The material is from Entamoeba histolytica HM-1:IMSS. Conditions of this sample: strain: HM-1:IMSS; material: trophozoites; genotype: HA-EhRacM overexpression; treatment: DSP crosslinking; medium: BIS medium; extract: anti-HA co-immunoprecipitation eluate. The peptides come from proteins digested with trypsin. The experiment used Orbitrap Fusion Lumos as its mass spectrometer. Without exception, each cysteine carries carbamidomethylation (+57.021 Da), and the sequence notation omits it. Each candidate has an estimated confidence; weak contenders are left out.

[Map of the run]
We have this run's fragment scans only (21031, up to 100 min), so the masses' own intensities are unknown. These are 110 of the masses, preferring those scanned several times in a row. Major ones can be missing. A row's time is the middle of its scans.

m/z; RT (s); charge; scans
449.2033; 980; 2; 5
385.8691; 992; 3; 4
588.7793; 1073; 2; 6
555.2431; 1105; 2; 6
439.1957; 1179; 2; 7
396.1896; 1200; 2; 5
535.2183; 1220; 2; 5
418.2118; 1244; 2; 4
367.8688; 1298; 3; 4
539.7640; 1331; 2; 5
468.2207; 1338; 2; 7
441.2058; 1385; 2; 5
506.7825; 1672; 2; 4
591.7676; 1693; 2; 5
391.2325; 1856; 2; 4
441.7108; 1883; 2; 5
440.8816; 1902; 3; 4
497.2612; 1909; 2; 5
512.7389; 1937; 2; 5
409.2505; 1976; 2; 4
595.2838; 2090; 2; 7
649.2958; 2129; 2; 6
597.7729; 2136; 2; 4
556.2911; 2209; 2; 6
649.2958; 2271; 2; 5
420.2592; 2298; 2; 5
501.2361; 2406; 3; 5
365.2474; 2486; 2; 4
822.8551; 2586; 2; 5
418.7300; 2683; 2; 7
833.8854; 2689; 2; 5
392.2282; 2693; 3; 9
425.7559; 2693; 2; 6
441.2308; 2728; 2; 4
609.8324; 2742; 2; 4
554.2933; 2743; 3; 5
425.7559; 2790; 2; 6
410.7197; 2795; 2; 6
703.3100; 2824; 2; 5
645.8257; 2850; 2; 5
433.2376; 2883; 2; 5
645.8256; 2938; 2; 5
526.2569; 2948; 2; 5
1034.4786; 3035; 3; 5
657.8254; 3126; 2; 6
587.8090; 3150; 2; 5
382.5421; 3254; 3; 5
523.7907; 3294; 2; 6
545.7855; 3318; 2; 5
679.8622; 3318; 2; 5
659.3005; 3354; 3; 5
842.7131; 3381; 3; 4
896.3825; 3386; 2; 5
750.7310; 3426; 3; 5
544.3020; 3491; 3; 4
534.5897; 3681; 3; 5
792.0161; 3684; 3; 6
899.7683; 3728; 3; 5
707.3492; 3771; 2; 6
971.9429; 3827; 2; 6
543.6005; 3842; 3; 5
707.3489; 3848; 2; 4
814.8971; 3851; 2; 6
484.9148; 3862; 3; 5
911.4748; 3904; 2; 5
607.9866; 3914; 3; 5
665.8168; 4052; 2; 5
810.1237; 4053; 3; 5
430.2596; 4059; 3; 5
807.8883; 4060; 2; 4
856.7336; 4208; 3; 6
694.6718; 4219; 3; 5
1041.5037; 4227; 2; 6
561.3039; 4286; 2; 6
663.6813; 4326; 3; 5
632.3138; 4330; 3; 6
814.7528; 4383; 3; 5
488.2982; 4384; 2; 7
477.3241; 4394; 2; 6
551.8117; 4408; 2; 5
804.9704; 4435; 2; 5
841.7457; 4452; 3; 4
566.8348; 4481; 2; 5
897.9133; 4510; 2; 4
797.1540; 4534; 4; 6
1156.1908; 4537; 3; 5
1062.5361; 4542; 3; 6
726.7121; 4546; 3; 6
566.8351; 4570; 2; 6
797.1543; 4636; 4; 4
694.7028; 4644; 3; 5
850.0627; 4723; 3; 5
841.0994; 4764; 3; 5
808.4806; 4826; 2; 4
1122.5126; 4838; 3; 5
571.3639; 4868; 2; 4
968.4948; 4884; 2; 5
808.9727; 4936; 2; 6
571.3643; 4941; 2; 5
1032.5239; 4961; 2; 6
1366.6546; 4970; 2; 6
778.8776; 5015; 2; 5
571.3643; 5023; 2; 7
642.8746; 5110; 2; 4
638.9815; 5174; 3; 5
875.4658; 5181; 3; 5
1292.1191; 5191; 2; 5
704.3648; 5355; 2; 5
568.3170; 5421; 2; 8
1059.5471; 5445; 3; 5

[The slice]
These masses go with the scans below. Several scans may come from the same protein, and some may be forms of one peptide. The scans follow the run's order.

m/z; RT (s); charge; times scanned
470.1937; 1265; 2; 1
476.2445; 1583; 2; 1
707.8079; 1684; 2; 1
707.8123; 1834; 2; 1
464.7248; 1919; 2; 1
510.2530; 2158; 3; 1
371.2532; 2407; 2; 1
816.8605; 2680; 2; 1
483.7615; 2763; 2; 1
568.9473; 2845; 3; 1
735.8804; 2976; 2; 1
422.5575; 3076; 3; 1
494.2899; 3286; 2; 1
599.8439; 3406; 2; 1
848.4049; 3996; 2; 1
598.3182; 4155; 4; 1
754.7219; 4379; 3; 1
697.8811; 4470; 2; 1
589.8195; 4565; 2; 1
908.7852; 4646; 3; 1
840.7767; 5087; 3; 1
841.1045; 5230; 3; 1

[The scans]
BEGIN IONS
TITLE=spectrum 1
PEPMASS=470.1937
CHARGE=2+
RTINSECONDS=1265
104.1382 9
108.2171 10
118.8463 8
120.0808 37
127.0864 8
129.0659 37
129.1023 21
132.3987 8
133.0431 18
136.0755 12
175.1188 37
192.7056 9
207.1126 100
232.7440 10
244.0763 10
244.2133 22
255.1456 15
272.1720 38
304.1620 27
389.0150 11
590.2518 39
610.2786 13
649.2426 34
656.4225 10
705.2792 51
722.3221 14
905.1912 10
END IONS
Identified fragments: y1 +R = 175.1188, y2 +E = 304.1620, y5 +GND = 590.2518, y6 +D = 705.2792, a2 = 207.1126, F immonium = 120.0808
Best candidate: SFDGNDER
Confidence: 0.85
From: TFIIB-type domain-containing protein (EHI_050980, C4LTW8)

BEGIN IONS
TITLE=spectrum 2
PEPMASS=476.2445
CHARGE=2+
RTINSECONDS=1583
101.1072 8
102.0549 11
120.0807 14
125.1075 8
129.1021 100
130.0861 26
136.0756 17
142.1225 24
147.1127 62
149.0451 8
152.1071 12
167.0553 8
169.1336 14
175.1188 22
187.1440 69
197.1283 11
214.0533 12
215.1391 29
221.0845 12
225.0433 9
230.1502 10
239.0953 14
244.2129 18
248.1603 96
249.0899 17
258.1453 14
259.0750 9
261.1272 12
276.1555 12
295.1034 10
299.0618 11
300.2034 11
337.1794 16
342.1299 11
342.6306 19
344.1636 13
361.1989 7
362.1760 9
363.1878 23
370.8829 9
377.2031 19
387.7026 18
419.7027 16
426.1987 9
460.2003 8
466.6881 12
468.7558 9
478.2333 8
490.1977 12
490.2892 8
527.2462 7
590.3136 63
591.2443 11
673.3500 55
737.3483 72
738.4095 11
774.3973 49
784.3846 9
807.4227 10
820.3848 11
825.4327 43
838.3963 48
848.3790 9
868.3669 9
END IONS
Identified fragments: y1 +K = 147.1127, y2 +T = 248.1603, y3 +D = 363.1878, y5 +LN = 590.3136, y6 +M(+15.99) = 737.3483, y7 +T = 838.3963, y7++ = 419.7027, b2 +LT = 215.1391, b3 +M(+15.99) = 362.1760, y1-H2O = 129.1021, y1-NH3 = 130.0861, y2-H2O = 230.1502, y4-NH3 = 460.2003, y6-CH4SO = 673.3500, y7-CH4SO = 774.3973, y7-H2O = 820.3848, y7-CH4SO++ = 387.7026, b2-H2O = 197.1283, b3-H2O = 344.1636, a2 = 187.1440, TM(+15.99) internal = 249.0899, M(+15.99)L internal = 261.1272, M(+15.99)LND internal = 490.1977, K immonium = 101.1072
Best candidate: LTM(+15.99)LNDTK
Confidence: 0.99
From: Proteasome subunit alpha type (EHI_163650, C4M3U5)

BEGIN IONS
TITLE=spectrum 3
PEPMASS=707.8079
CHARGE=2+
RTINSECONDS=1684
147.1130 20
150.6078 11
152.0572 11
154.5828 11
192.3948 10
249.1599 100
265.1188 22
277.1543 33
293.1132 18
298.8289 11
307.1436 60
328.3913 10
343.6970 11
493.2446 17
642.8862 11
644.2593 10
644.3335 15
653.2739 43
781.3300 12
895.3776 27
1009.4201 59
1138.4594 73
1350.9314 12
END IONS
Identified fragments: y1 +K = 147.1130, y2 +C = 307.1436, y4 +SV = 493.2446, y5 +C = 653.2739, y6 +Q = 781.3300, y7 +N = 895.3776, y9 +EN = 1138.4594, b2 +IY = 277.1543, a2 = 249.1599, YE-CO internal = 265.1188, YE internal = 293.1132
Best candidate: IYENNQCSVCK
Confidence: 0.99
From: Tyrosine kinase, putative (EHI_068160, C4LU09)

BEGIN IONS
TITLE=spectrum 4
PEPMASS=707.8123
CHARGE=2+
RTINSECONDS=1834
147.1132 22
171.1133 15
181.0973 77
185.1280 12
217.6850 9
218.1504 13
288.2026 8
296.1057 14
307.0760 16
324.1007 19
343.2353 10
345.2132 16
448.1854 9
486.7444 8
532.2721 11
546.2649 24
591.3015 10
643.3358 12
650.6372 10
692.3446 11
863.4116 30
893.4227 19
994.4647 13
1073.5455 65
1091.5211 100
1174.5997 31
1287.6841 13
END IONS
Identified fragments: y1 +K = 147.1132, y5 = 591.3015, y6 +T = 692.3446, y8 +SN = 893.4227, y9 +T = 994.4647, y10 +P = 1091.5211, y10++ = 546.2649, b2 +YC = 324.1007, a2 = 296.1057
Best candidate: YCPTSNTEDTVK
Confidence: 0.99
From: Tyrosine kinase, putative (EHI_068160, C4LU09)
Apparently also in the isolation window: KITPITTEQGEAK, 2+, precursor 708.39. Ions: y2 = 218.1504, b3 = 343.2353, y5 = 532.2721, y8 = 863.4116, y10 = 1073.5455, y11 = 1174.5997, y12 = 1287.6841

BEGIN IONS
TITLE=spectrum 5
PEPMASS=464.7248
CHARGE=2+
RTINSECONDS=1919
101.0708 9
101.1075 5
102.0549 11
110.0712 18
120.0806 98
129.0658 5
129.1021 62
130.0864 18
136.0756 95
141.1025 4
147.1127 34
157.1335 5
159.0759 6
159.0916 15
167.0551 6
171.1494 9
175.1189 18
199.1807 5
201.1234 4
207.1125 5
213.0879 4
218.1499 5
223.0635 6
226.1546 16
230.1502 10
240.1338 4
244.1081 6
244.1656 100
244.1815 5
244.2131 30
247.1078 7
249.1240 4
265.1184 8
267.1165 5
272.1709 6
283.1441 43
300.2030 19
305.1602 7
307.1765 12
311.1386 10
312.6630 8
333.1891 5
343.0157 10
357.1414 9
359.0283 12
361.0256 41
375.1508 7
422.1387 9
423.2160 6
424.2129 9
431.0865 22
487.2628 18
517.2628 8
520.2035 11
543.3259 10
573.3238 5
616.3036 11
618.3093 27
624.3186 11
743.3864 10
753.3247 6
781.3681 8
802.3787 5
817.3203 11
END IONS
Identified fragments: y1 +K = 147.1127, y2 +P = 244.1656, y5 +GTD = 517.2628, y6 +T = 618.3093, y7 +Y = 781.3681, b2 +FY = 311.1386, y1-H2O = 129.1021, y1-NH3 = 130.0864, y2-H2O = 226.1546, a2 = 283.1441, TG internal = 159.0759, DP internal = 213.0879, YT-H2O internal = 247.1078, YT internal = 265.1184, TGTD internal = 375.1508, K immonium = 101.1075, F immonium = 120.0806, Y immonium = 136.0756
Best candidate: FYTGTDPK
Confidence: 0.99
From: Tyrosine kinase, putative (EHI_068160, C4LU09)

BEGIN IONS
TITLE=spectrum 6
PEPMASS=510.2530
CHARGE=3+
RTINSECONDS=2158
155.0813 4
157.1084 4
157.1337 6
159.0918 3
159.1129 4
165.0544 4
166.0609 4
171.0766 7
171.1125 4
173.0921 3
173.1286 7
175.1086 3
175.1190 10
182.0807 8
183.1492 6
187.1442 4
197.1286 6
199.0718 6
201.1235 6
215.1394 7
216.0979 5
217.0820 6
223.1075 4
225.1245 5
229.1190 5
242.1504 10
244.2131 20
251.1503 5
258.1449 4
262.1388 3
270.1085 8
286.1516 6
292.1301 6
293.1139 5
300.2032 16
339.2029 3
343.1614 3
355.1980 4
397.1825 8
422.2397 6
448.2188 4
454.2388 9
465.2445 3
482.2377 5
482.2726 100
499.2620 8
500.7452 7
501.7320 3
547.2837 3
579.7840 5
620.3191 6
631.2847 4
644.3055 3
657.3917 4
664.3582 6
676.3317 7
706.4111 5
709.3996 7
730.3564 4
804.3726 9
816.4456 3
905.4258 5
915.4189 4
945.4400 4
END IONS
Identified fragments: y5 = 631.2847, y6 +V = 730.3564, y8 +SQ = 945.4400, y11++ +LDN = 644.3055, b2 +LQ = 242.1504, b2-NH3 = 225.1245
Best candidate: LQLDNSQVEHAM(+15.99)K
Confidence: 0.90
From: TFIIB-type domain-containing protein (EHI_050980, C4LTW8)

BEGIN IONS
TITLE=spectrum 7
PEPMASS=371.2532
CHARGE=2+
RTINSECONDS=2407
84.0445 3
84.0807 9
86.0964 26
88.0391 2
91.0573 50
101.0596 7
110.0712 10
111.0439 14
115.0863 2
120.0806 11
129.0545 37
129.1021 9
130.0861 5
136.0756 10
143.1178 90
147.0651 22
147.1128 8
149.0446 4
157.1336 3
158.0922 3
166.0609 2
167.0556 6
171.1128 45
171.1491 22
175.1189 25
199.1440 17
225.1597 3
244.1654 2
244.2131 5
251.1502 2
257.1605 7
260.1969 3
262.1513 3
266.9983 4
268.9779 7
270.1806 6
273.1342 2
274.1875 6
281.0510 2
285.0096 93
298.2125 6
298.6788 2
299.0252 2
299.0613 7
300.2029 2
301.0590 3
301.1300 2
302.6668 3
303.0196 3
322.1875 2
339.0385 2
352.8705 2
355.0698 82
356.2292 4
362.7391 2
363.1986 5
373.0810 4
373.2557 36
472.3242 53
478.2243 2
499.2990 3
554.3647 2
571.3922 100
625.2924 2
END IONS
Identified fragments: y1 +R = 175.1189, y2 +V = 274.1875, y3 +V = 373.2557, y4 +V = 472.3242, y5 +V = 571.3922, b2 +AV = 171.1128, b3 +V = 270.1806, y1-NH3 = 158.0922, y2-NH3 = 257.1605, y3-NH3 = 356.2292, y5-NH3 = 554.3647, a2 = 143.1178, precursor-NH3++ = 362.7391, VV-CO internal = 171.1491, VV internal = 199.1440, VVV internal = 298.2125
Best candidate: AVVVVVR
Confidence: 0.99
From: Proteasome subunit alpha type (EHI_163650, C4M3U5)

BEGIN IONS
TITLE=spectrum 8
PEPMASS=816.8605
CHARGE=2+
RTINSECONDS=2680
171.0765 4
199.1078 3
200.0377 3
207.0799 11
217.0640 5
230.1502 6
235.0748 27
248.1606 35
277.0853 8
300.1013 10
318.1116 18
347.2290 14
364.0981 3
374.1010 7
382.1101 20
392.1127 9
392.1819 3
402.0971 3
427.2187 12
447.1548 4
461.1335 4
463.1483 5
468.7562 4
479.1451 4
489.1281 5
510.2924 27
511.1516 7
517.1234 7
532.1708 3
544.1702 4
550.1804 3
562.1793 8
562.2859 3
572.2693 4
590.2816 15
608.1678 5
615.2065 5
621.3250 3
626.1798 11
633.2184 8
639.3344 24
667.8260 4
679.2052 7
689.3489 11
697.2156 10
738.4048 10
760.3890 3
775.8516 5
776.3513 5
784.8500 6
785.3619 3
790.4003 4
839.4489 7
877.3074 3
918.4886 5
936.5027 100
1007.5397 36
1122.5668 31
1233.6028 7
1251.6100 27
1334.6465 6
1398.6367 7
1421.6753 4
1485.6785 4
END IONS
Identified fragments: y2 +TK = 248.1606, y3 +V = 347.2290, y4 +Y = 510.2924, y5 +E = 639.3344, y6 +V = 738.4048, y7 +T = 839.4489, y8 +P = 936.5027, y8++ = 468.7562, y9 +A = 1007.5397, y10 +D = 1122.5668, y11 +E = 1251.6100, y12 +M(+15.99) = 1398.6367, y13 +S = 1485.6785, b2 +M(+15.99)S = 235.0748, b3 +M(+15.99) = 382.1101, b4 +E = 511.1516, b5 +D = 626.1798, b6 +A = 697.2156, y2-H2O = 230.1502, y5-H2O = 621.3250, y8-H2O = 918.4886, y11-H2O = 1233.6028, y12-CH4SO = 1334.6465, y13-CH4SO = 1421.6753, b2-CH4SO = 171.0765, b2-H2O = 217.0640, b3-CH4SO = 318.1116, b3-H2O = 364.0981, b4-CH4SO = 447.1548, b5-CH4SO = 562.1793, b5-H2O = 608.1678, b6-CH4SO = 633.2184, b6-H2O = 679.2052, b8-H2O = 877.3074, a2 = 207.0799, PT internal = 199.1078, M(+15.99)E internal = 277.0853, M(+15.99)ED-H2O internal = 374.1010, M(+15.99)ED internal = 392.1127, VEY internal = 392.1819, PTVE internal = 427.2187, M(+15.99)EDA internal = 463.1483, SM(+15.99)ED internal = 479.1451, PTVEY internal = 590.2816, PTVEYV internal = 689.3489
Best candidate: M(+15.99)SM(+15.99)EDAPTVEYVTK
Confidence: 0.99
From: Proteasome subunit alpha type (EHI_163650, C4M3U5)

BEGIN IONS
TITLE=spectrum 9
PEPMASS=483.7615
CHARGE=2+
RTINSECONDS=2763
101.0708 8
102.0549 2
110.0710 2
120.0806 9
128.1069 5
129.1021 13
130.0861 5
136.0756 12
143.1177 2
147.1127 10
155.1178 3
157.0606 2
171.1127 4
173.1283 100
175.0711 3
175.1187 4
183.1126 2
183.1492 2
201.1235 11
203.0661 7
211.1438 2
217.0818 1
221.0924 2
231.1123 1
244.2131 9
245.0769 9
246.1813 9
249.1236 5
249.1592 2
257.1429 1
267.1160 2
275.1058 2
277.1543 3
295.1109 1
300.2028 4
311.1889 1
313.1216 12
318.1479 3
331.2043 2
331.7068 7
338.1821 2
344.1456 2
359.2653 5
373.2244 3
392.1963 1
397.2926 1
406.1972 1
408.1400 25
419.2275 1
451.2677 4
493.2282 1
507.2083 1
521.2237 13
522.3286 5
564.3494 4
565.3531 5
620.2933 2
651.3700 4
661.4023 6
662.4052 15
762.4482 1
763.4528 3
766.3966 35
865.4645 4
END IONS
Identified fragments: y1 +K = 147.1127, y2 +V = 246.1813, y3 +L = 359.2653, y4 +Y = 522.3286, y5 +E = 651.3700, y6 +D = 766.3966, y7 +V = 865.4645, b2 +TV = 201.1235, y1-H2O = 129.1021, y1-NH3 = 130.0861, b2-H2O = 183.1126, a2 = 173.1283, DE-CO internal = 217.0818, DE internal = 245.0769, YL-CO internal = 249.1592, YL internal = 277.1543, VDE internal = 344.1456, EYL internal = 406.1972, DEY internal = 408.1400, VDEY internal = 507.2083, DEYL internal = 521.2237, E immonium = 102.0549, Y immonium = 136.0756
Best candidate: TVDEYLVK
Confidence: 0.99
From: Proteasome subunit alpha type (EHI_163650, C4M3U5)

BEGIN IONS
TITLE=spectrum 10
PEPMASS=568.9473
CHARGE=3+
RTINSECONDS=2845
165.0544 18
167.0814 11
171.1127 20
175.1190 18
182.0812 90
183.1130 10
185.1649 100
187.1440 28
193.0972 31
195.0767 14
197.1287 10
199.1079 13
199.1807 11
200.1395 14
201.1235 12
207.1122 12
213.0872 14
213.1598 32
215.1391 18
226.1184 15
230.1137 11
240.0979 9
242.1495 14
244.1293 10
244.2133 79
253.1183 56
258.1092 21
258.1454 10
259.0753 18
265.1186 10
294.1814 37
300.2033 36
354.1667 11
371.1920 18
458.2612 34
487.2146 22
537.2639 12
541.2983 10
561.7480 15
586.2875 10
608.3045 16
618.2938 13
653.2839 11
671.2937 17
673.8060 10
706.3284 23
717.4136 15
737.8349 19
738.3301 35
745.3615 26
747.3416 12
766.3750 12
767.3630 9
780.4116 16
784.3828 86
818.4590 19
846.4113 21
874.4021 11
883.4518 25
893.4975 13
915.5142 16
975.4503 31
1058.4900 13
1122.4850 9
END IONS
Identified fragments: y2 +FK = 294.1814, y4 +NE = 537.2639, y5 +A = 608.3045, y6 +H = 745.3615, y7 +E = 874.4021, y8 +T = 975.4503, y9 +M(+15.99) = 1122.4850, y9++ = 561.7480, y10++ +L = 618.2938, b2 +VL = 213.1598, b12++ = 706.3284, y9-CH4SO = 1058.4900, y10-CH4SO++ = 586.2875, y11-H2O++ = 673.8060, y12-H2O++ = 737.8349, y12-NH3++ = 738.3301, a2 = 185.1649, LQE internal = 371.1920
Best candidate: VLQELM(+15.99)TEHANEFK
Confidence: 0.99
From: TFIIB-type domain-containing protein (EHI_050980, C4LTW8)

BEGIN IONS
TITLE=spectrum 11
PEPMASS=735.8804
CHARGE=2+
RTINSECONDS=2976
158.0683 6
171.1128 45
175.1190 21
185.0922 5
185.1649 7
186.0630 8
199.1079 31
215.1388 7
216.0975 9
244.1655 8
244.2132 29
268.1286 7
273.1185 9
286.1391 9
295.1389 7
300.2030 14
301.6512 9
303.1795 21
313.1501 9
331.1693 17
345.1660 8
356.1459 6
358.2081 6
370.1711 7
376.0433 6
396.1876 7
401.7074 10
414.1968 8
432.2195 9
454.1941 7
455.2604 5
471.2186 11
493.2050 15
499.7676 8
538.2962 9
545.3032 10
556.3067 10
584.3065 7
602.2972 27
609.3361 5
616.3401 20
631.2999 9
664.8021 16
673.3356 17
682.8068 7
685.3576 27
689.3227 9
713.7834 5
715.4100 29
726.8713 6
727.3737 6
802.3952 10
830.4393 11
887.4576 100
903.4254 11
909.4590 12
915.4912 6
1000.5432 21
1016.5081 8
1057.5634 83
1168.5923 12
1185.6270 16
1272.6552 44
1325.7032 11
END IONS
Identified fragments: y1 +R = 175.1190, y2 +Q = 303.1795, y3 +E = 432.2195, y4 +L = 545.3032, y5 +A = 616.3401, y6 +V = 715.4100, y7 +D = 830.4393, y8 +G = 887.4576, y9 +I = 1000.5432, y10 +G = 1057.5634, y11 +Q = 1185.6270, y12 +S = 1272.6552, y13++ +P = 685.3576, b2 +TP = 199.1079, b3 +S = 286.1391, b4 +Q = 414.1968, b5 +G = 471.2186, b6 +I = 584.3065, b12 = 1168.5923, b3-H2O = 268.1286, b4-H2O = 396.1876, b5-NH3 = 454.1941, a2 = 171.1128, a6 = 556.3067, precursor-H2O++ = 726.8713, precursor-NH3++ = 727.3737, PS internal = 185.0922, SQ internal = 216.0975, SQG internal = 273.1185, PSQ-H2O internal = 295.1389, PSQ internal = 313.1501, PSQG internal = 370.1711
Best candidate: TPSQGIGDVALEQR
Confidence: 0.99
From: Tyrosine kinase, putative (EHI_068160, C4LU09)

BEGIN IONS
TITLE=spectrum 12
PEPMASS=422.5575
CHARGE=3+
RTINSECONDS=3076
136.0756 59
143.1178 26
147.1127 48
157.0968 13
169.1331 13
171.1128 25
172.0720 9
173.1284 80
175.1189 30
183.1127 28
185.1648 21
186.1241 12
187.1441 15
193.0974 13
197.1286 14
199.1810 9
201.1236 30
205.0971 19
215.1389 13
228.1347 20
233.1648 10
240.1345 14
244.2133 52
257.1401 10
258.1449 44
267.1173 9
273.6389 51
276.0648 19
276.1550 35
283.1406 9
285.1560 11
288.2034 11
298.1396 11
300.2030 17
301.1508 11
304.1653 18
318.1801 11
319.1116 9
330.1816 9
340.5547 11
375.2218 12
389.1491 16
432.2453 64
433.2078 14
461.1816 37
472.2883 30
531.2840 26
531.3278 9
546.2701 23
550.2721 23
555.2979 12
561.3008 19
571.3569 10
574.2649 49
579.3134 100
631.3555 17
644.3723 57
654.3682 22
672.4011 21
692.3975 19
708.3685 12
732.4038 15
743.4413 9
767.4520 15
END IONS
Identified fragments: y1 +K = 147.1127, y2 +E = 276.1550, y3 +V = 375.2218, y4 +G = 432.2453, y5 +F = 579.3134, y6 +I = 692.3975, b2 +GK = 186.1241, b3 +D = 301.1508, b4 +C = 461.1816, b5 +I = 574.2649, y2-H2O = 258.1449, y5-H2O = 561.3008, b3-H2O = 283.1406, a5 = 546.2701, FGV internal = 304.1653, IFG internal = 318.1801, DCI internal = 389.1491, FGVE internal = 433.2078
Best candidate: GKDCIIFGVEK
Confidence: 0.99
From: Proteasome subunit alpha type (EHI_163650, C4M3U5)

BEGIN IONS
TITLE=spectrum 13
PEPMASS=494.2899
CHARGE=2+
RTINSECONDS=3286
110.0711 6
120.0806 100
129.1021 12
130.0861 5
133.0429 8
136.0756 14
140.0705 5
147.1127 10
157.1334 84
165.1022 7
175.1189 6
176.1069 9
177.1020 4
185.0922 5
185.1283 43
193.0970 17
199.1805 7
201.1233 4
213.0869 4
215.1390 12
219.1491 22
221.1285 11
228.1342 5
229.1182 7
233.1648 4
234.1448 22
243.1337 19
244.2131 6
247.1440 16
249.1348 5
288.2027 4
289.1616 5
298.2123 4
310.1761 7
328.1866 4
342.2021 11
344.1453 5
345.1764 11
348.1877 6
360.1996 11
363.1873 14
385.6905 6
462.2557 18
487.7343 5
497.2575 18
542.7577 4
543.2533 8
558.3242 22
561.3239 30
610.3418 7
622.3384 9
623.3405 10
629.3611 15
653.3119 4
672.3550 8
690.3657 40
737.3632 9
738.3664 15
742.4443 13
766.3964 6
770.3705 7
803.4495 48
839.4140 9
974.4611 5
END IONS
Identified fragments: y1 +K = 147.1127, y2 +S = 234.1448, y3 +E = 363.1873, y4 +V = 462.2557, y5 +V = 561.3239, y6 +E = 690.3657, y7 +L = 803.4495, b2 +AL = 185.1283, b3 +L = 298.2123, y1-H2O = 129.1021, y1-NH3 = 130.0861, y3-H2O = 345.1764, y6-H2O = 672.3550, a2 = 157.1334, EVV-H2O internal = 310.1761, EVV internal = 328.1866, LEV internal = 342.2021
Best candidate: ALLEVVESK
Confidence: 0.99
From: Proteasome subunit alpha type (EHI_163650, C4M3U5)

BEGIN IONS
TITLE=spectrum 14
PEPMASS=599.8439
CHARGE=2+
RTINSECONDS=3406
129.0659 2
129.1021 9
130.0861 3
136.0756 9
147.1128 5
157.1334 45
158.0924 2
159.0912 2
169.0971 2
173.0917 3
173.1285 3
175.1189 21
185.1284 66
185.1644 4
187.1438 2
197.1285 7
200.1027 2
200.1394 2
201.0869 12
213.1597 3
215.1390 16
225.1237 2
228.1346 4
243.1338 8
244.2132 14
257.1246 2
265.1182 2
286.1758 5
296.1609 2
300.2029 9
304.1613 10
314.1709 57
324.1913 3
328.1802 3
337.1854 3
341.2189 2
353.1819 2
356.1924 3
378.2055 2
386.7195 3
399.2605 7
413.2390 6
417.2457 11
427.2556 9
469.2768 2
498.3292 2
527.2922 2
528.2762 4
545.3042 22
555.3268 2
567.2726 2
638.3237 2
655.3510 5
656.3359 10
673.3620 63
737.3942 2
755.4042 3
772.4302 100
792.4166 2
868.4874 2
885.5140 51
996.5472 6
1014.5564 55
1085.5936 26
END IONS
Identified fragments: y1 +R = 175.1189, y2 +E = 304.1613, y3 +I = 417.2457, y4 +Q = 545.3042, y5 +Q = 673.3620, y5++ = 337.1854, y6 +V = 772.4302, y6++ = 386.7195, y7 +I = 885.5140, y8 +E = 1014.5564, y9 +A = 1085.5936, b2 +LA = 185.1284, b3 +E = 314.1709, b4 +I = 427.2556, y1-NH3 = 158.0924, y4-H2O = 527.2922, y4-NH3 = 528.2762, y5-H2O = 655.3510, y5-NH3 = 656.3359, y5-H2O++ = 328.1802, y6-NH3 = 755.4042, y6-NH3++ = 378.2055, y7-NH3 = 868.4874, y8-H2O = 996.5472, b3-H2O = 296.1609, a2 = 157.1334, a3 = 286.1758, a4 = 399.2605, AE-CO internal = 173.0917, IV-CO internal = 185.1644, VQ-CO internal = 200.1394, AE internal = 201.0869, IV internal = 213.1597, EI-CO internal = 215.1390, EI-H2O internal = 225.1237, VQ internal = 228.1346, EI internal = 243.1338, QQ internal = 257.1246, IVQ internal = 341.2189, VQQ internal = 356.1924, AEIV internal = 413.2390, IVQQ internal = 469.2768
Best candidate: LAEIVQQIER
Confidence: 0.99
From: Proteasome subunit alpha type (EHI_163650, C4M3U5)

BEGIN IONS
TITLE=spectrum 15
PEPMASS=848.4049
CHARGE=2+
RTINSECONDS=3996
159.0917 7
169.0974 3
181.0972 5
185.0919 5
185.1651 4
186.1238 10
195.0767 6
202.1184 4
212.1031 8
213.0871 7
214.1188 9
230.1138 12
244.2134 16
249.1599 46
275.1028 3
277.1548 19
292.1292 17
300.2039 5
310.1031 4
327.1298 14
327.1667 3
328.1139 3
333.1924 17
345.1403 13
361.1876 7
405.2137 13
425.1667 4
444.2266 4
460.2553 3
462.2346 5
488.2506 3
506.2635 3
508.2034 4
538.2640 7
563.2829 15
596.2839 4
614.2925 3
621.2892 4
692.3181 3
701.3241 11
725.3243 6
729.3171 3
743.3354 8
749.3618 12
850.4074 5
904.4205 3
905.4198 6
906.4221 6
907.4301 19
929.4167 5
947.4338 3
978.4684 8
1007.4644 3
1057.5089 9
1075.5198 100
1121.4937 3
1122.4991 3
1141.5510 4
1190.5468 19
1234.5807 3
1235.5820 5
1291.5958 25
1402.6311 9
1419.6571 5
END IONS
Identified fragments: y2 +WK = 333.1924, y3 +E = 462.2346, y4 +T = 563.2829, y5 +W = 749.3618, y6 +T = 850.4074, y7 +G = 907.4301, y8 +A = 978.4684, y9 +P = 1075.5198, y9++ = 538.2640, y10 +D = 1190.5468, y11 +T = 1291.5958, y12 +Q = 1419.6571, b2 +LY = 277.1548, b3 +Q = 405.2137, b4 +T = 506.2635, b5 +D = 621.2892, b11 = 1234.5807, y3-H2O = 444.2266, y9-H2O = 1057.5089, y12-NH3 = 1402.6311, b4-H2O = 488.2506, a2 = 249.1599, PA internal = 169.0974, DP-CO internal = 185.0919, QT-CO internal = 202.1184, QT-H2O internal = 212.1031, DP internal = 213.0871, QT internal = 230.1138, YQ internal = 292.1292, QTD-H2O internal = 327.1298, PAGT internal = 327.1667, QTD internal = 345.1403, YQTD internal = 508.2034, PAGTWT internal = 614.2925, W immonium = 159.0917
Best candidate: LYQTDPAGTWTEWK
Confidence: 0.99
From: Proteasome subunit alpha type (EHI_163650, C4M3U5)

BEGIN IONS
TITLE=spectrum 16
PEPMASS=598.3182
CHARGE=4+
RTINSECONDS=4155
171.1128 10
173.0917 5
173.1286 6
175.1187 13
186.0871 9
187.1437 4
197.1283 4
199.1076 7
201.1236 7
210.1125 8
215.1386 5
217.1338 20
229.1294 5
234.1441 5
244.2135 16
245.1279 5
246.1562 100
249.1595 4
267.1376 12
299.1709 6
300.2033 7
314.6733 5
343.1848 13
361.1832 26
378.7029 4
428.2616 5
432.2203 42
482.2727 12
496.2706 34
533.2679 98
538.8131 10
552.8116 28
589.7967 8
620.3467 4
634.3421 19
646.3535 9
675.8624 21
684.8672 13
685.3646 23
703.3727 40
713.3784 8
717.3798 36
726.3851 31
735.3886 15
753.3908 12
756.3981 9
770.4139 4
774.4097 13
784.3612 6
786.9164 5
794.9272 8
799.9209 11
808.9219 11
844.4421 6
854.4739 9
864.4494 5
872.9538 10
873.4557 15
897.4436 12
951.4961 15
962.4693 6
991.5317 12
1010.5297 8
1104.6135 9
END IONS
Identified fragments: y1 +R = 175.1187, y2 +A = 246.1562, y3 +D = 361.1832, y4 +A = 432.2203, y5 +T = 533.2679, y5++ = 267.1376, y6 +L = 646.3535, y7 +G = 703.3727, y8 +A = 774.4097, b7 = 854.4739, b8 +H = 991.5317, b8++ = 496.2706, b9 +I = 1104.6135, b9++ = 552.8116, b10++ +Y = 634.3421, b11++ +T = 684.8672, b12++ +T = 735.3886, b13++ +F = 808.9219, b14++ +A = 844.4421, b15++ +G = 872.9538, y2-NH3 = 229.1294, y6-H2O++ = 314.6733, y7-H2O = 685.3646, y7-H2O++ = 343.1848, y8-H2O = 756.3981, y8-H2O++ = 378.7029, b11-H2O++ = 675.8624, b12-H2O++ = 726.3851, b13-H2O++ = 799.9209, b15-NH3++ = 864.4494, GL internal = 171.1128, TA internal = 173.0917, LT-CO internal = 187.1437, LT-H2O internal = 197.1283, LT internal = 215.1386, b15++ iso1 = 873.4557
Best candidate: KIQQIDQHIYTTFAGLTADAR
Confidence: 0.99
From: Proteasome subunit alpha type (EHI_163650, C4M3U5)

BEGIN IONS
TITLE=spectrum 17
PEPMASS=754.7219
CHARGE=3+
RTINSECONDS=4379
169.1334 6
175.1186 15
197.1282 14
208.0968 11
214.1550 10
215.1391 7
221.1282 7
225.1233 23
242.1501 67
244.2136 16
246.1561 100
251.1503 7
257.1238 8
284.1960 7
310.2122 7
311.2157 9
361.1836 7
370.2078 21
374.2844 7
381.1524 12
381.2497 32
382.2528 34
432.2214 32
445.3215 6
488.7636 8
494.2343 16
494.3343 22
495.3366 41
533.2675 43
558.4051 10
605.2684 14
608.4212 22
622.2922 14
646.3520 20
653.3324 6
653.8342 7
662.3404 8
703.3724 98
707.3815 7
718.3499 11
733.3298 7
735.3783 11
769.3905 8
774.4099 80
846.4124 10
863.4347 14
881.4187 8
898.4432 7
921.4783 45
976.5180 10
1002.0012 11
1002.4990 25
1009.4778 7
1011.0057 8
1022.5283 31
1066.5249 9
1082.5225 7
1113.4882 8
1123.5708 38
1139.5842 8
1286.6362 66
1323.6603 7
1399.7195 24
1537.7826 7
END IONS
Relative to scan 16, the neutral mass is about 128.10 Da lighter. Recurring here: that scan's y1, y2, y3, y4, y5, y6, y7 and y8. Shifted by that mass, divided by the ion's charge: scan 16's b8 to 863.4347 (b7 here), b9 to 976.5180 (b8 here), b9++ to 488.7636 (b8++ here).
Identified fragments: y1 +R = 175.1186, y2 +A = 246.1561, y3 +D = 361.1836, y4 +A = 432.2214, y5 +T = 533.2675, y6 +L = 646.3520, y7 +G = 703.3724, y8 +A = 774.4099, y9 +F = 921.4783, y10 +T = 1022.5283, y11 +T = 1123.5708, y12 +Y = 1286.6362, y13 +I = 1399.7195, y18++ = 1011.0057, b2 +IQ = 242.1501, b3 +Q = 370.2078, b7 = 863.4347, b8 +I = 976.5180, b8++ = 488.7636, b9 +Y = 1139.5842, y18-H2O++ = 1002.0012, y18-NH3++ = 1002.4990, y19-NH3++ = 1066.5249, b2-NH3 = 225.1233, b7-NH3 = 846.4124, b11-H2O = 1323.6603, b11-H2O++ = 662.3404, a2 = 214.1550, LT-H2O internal = 197.1282, LT internal = 215.1391, HI internal = 251.1503, QQ internal = 257.1238, DQH internal = 381.1524, IDQH internal = 494.2343
Best candidate: IQQIDQHIYTTFAGLTADAR
Confidence: 0.98
From: Proteasome subunit alpha type (EHI_163650, C4M3U5)

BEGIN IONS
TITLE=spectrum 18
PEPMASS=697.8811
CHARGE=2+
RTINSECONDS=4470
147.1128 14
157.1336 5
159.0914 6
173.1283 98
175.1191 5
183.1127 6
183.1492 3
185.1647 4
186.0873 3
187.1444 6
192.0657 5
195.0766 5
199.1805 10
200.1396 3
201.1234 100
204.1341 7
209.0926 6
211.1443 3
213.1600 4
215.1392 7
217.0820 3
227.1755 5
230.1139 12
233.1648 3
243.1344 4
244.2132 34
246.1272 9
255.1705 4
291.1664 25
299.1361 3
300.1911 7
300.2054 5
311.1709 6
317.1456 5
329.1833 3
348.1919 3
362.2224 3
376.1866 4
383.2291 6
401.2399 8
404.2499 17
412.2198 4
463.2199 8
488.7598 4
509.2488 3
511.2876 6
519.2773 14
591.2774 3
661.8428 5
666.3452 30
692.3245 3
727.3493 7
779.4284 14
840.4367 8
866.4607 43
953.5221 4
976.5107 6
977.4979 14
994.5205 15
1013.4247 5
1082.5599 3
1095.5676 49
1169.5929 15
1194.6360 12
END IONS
Identified fragments: y1 +K = 147.1128, y2 +G = 204.1341, y3 +S = 291.1664, y4 +I = 404.2499, y5 +D = 519.2773, y6 +F = 666.3452, y7 +I = 779.4284, y8 +S = 866.4607, y9 +Q = 994.5205, y10 +T = 1095.5676, y11 +V = 1194.6360, b2 +SL = 201.1234, b3 +V = 300.1911, b4 +T = 401.2399, y9-H2O = 976.5107, y9-NH3 = 977.4979, y9-H2O++ = 488.7598, b2-H2O = 183.1127, b4-H2O = 383.2291, b5-H2O = 511.2876, a2 = 173.1283, LV-CO internal = 185.1647, LV internal = 213.1600, TQ internal = 230.1139, TQS-H2O internal = 299.1361, VTQ-H2O internal = 311.1709, TQS internal = 317.1456, VTQ internal = 329.1833, SIF internal = 348.1919, IFD internal = 376.1866, SIFD internal = 463.2199
Best candidate: SLVTQSIFDISGK
Confidence: 0.99
From: Tyrosine kinase, putative (EHI_068160, C4LU09)

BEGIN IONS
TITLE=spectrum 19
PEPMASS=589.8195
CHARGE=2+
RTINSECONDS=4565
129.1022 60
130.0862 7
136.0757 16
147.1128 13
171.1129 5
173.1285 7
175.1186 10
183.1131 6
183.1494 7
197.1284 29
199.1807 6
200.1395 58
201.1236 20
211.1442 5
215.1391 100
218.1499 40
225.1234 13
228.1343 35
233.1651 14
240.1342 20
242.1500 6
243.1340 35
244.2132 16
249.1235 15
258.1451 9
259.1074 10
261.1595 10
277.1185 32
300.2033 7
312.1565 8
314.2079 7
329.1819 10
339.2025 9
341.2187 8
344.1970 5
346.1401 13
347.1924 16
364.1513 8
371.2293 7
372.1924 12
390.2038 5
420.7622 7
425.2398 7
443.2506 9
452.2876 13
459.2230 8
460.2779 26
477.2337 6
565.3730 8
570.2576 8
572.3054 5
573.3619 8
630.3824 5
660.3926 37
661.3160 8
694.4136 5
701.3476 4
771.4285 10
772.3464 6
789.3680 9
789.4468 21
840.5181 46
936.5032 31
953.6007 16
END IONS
Identified fragments: y2 +KA = 218.1499, y3 +E = 347.1924, y4 +L = 460.2779, y5 +I = 573.3619, y6 +S = 660.3926, y8 +FE = 936.5032, b2 +EL = 243.1340, b3 +F = 390.2038, y2-H2O = 200.1395, y2-NH3 = 201.1236, y3-H2O = 329.1819, y4-NH3 = 443.2506, y7-H2O = 771.4285, b2-H2O = 225.1234, b3-H2O = 372.1924, b6-H2O = 701.3476, a2 = 215.1391, SIL internal = 314.2079, FES-H2O internal = 346.1401, FES internal = 364.1513, LEK internal = 371.2293, LFES internal = 477.2337
Best candidate: ELFESILEKA
Confidence: 0.99
From: TFIIB-type domain-containing protein (EHI_050980, C4LTW8)

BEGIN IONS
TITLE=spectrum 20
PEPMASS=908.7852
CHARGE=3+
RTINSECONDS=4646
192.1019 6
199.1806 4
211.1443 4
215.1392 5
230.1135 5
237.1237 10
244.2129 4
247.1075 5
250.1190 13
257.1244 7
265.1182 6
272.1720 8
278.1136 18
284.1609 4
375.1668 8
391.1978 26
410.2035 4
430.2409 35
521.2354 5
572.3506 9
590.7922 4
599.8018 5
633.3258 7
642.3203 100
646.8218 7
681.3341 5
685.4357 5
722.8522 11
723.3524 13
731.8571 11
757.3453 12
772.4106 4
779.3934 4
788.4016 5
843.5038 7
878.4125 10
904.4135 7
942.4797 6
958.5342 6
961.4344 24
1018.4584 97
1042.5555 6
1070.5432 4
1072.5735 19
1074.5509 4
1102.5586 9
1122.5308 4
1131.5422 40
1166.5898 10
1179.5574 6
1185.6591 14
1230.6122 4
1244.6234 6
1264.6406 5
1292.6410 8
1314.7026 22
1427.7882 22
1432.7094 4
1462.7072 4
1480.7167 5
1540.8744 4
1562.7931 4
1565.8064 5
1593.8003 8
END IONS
Identified fragments: y2 +PR = 272.1720, y4 +GT = 430.2409, y6 +PD = 642.3203, y7 +D = 757.3453, y8 +F = 904.4135, y9 +G = 961.4344, y10 +G = 1018.4584, y11 +I = 1131.5422, y12 +L = 1244.6234, y14 +ST = 1432.7094, y22++ = 1102.5586, y23++ +Q = 1166.5898, y24++ +Q = 1230.6122, b2 +YT = 265.1182, b4 +QQ = 521.2354, b8 = 878.4125, b10 +PF = 1122.5308, b11 +G = 1179.5574, b12 +I = 1292.6410, b12++ = 646.8218, b14 +ST = 1480.7167, b15 +L = 1593.8003, b2-H2O = 247.1075, b3-H2O = 375.1668, b13-H2O++ = 681.3341, b14-H2O = 1462.7072, b14-H2O++ = 731.8571, b15-H2O++ = 788.4016, a2 = 237.1237, a12 = 1264.6406, a15 = 1565.8064, TL internal = 215.1392, TQ internal = 230.1135, QQ internal = 257.1244
Best candidate: YTQQGGSRPFGISTLIGGFDPDGTPR
Confidence: 0.99
From: Proteasome subunit alpha type (EHI_163650, C4M3U5)
Apparently also in the isolation window: NYIIELNDSAIGLVQR, 2+, precursor 909.49. Ions: b2 = 278.1136, b3 = 391.1978, y5 = 572.3506, b5 = 633.3258, y6 = 685.4357, y8 = 843.5038, y9 = 958.5342, y10 = 1072.5735, y11 = 1185.6591, y12 = 1314.7026, y13 = 1427.7882, y14 = 1540.8744

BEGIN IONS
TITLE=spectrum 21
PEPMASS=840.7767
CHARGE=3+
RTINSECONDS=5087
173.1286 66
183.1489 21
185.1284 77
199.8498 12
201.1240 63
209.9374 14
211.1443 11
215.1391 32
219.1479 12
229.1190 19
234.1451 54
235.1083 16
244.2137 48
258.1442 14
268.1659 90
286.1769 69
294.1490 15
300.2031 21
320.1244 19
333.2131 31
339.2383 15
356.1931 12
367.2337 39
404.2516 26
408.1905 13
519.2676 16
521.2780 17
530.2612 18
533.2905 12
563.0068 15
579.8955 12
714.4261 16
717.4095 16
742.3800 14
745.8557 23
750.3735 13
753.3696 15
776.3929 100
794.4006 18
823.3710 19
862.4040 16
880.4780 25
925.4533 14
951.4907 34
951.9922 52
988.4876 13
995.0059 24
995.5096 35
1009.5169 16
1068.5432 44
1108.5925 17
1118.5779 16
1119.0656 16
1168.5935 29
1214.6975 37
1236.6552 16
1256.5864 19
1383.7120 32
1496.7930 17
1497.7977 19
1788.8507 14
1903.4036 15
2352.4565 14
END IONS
Identified fragments: y2 +SK = 234.1451, y3 +V = 333.2131, y4 +A = 404.2516, y5 +E = 533.2905, y7 +AL = 717.4095, y8 +Y = 880.4780, y9 +E = 1009.5169, y10 +V = 1108.5925, y11 +Q = 1236.6552, y12 +F = 1383.7120, y13 +L = 1496.7930, y17++ = 951.4907, y18++ +S = 995.0059, y19++ +F = 1068.5432, y21++ +TV = 1168.5935, b2 +AI = 185.1284, b3 +T = 286.1769, y5-H2O++ = 258.1442, b3-H2O = 268.1659, b4-H2O = 367.2337, TV-CO internal = 173.1286, TV internal = 201.1240, IT internal = 215.1391, VE internal = 229.1190, FS internal = 235.1083, PNGHL internal = 519.2676, y17++ iso1 = 951.9922, y18++ iso1 = 995.5096, y13 iso1 = 1497.7977
Best candidate: AITVFSPNGHLFQVEYALEAVSK
Confidence: 0.99
From: Proteasome subunit alpha type (EHI_163650, C4M3U5)

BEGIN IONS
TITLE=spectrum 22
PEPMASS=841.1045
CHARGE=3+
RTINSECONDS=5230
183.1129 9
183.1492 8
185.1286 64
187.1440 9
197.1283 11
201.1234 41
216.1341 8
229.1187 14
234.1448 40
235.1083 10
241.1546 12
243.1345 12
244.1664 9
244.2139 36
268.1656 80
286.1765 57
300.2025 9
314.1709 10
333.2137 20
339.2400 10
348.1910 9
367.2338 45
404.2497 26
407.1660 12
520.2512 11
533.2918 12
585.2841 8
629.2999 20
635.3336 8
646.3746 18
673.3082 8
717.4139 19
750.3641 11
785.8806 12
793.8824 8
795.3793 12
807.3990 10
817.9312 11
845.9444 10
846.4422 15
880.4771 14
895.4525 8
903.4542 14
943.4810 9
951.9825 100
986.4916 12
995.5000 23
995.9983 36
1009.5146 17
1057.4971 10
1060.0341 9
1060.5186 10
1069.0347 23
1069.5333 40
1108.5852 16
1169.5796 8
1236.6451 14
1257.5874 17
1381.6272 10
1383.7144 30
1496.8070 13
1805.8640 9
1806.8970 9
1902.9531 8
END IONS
Compared with scan 21, the neutral mass is about 0.98 Da heavier. The peaks in common include scan 21's y5, y7, y8, y9, y10, y11, y12 and y13. Moved by the same mass, divided by the ion's charge: that scan's y17++ to 951.9825, y18++ to 995.5000, y19++ to 1069.0347.
Identified fragments: y2 +SK = 234.1448, y3 +V = 333.2137, y4 +A = 404.2497, y5 +E = 533.2918, y6 +L = 646.3746, y7 +A = 717.4139, y8 +Y = 880.4771, y9 +E = 1009.5146, y10 +V = 1108.5852, y11 +Q = 1236.6451, y12 +F = 1383.7144, y13 +L = 1496.8070, y15++ +GH = 845.9444, y16++ +N(+0.98) = 903.4542, y17 +P = 1902.9531, y17++ = 951.9825, y18++ +S = 995.5000, y19++ +F = 1069.0347, b2 +AI = 185.1286, b3 +T = 286.1765, y2-H2O = 216.1341, y19-H2O++ = 1060.0341, y19-NH3++ = 1060.5186, b3-H2O = 268.1656, b4-H2O = 367.2338, b18-NH3++ = 986.4916, TV-H2O internal = 183.1129, TV internal = 201.1234, VE internal = 229.1187, FS internal = 235.1083, LE internal = 243.1345, ALE internal = 314.1709, TVF internal = 348.1910, PN(+0.98)GH internal = 407.1660, PN(+0.98)GHL internal = 520.2512, y15++ iso1 = 846.4422, y18++ iso1 = 995.9983, y19++ iso1 = 1069.5333
Best candidate: AITVFSPN(+0.98)GHLFQVEYALEAVSK
Confidence: 0.95
From: Proteasome subunit alpha type (EHI_163650, C4M3U5)

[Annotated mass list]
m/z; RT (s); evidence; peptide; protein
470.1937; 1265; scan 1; SFDGNDER; TFIIB-type domain-containing protein (C4LTW8)
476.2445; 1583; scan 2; LTM(+15.99)LNDTK; Proteasome subunit alpha type (C4M3U5)
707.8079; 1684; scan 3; IYENNQCSVCK; Tyrosine kinase, putative (C4LU09)
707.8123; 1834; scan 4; YCPTSNTEDTVK; Tyrosine kinase, putative (C4LU09)
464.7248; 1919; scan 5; FYTGTDPK; Tyrosine kinase, putative (C4LU09)
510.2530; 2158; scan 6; LQLDNSQVEHAM(+15.99)K; TFIIB-type domain-containing protein (C4LTW8)
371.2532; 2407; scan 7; AVVVVVR; Proteasome subunit alpha type (C4M3U5)
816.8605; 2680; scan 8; M(+15.99)SM(+15.99)EDAPTVEYVTK; Proteasome subunit alpha type (C4M3U5)
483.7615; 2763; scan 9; TVDEYLVK; Proteasome subunit alpha type (C4M3U5)
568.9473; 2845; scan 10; VLQELM(+15.99)TEHANEFK; TFIIB-type domain-containing protein (C4LTW8)
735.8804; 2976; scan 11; TPSQGIGDVALEQR; Tyrosine kinase, putative (C4LU09)
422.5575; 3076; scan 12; GKDCIIFGVEK; Proteasome subunit alpha type (C4M3U5)
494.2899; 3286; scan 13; ALLEVVESK; Proteasome subunit alpha type (C4M3U5)
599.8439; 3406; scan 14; LAEIVQQIER; Proteasome subunit alpha type (C4M3U5)
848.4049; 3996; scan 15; LYQTDPAGTWTEWK; Proteasome subunit alpha type (C4M3U5)
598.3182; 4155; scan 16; KIQQIDQHIYTTFAGLTADAR; Proteasome subunit alpha type (C4M3U5)
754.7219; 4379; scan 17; IQQIDQHIYTTFAGLTADAR; Proteasome subunit alpha type (C4M3U5)
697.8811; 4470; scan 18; SLVTQSIFDISGK; Tyrosine kinase, putative (C4LU09)
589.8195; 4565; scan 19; ELFESILEKA; TFIIB-type domain-containing protein (C4LTW8)
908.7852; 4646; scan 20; YTQQGGSRPFGISTLIGGFDPDGTPR; Proteasome subunit alpha type (C4M3U5)
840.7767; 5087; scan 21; AITVFSPNGHLFQVEYALEAVSK; Proteasome subunit alpha type (C4M3U5)
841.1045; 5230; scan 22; AITVFSPN(+0.98)GHLFQVEYALEAVSK; Proteasome subunit alpha type (C4M3U5)

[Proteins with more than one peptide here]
- Scans 1, 6, 10 and 19: 4 peptides of TFIIB-type domain-containing protein (EHI_050980, C4LTW8). These scans cover residues 52-59, 106-132 and 275-284 of its 284 residues.
- Scans 2, 7, 8, 9, 12, 13, 14, 15, 16, 17, 20, 21 and 22: 12 peptides of Proteasome subunit alpha type (EHI_163650, C4M3U5). These scans cover residues 6-28, 37-47, 61-81, 96-109, 118-157, 167-174, 185-200 and 214-231 of its 245 residues.
- Scans 3, 4, 5, 11 and 18: 5 peptides of Tyrosine kinase, putative (EHI_068160, C4LU09). These scans cover residues 35-48, 431-443, 521-528, 693-704 and 1443-1453 of its 2171 residues.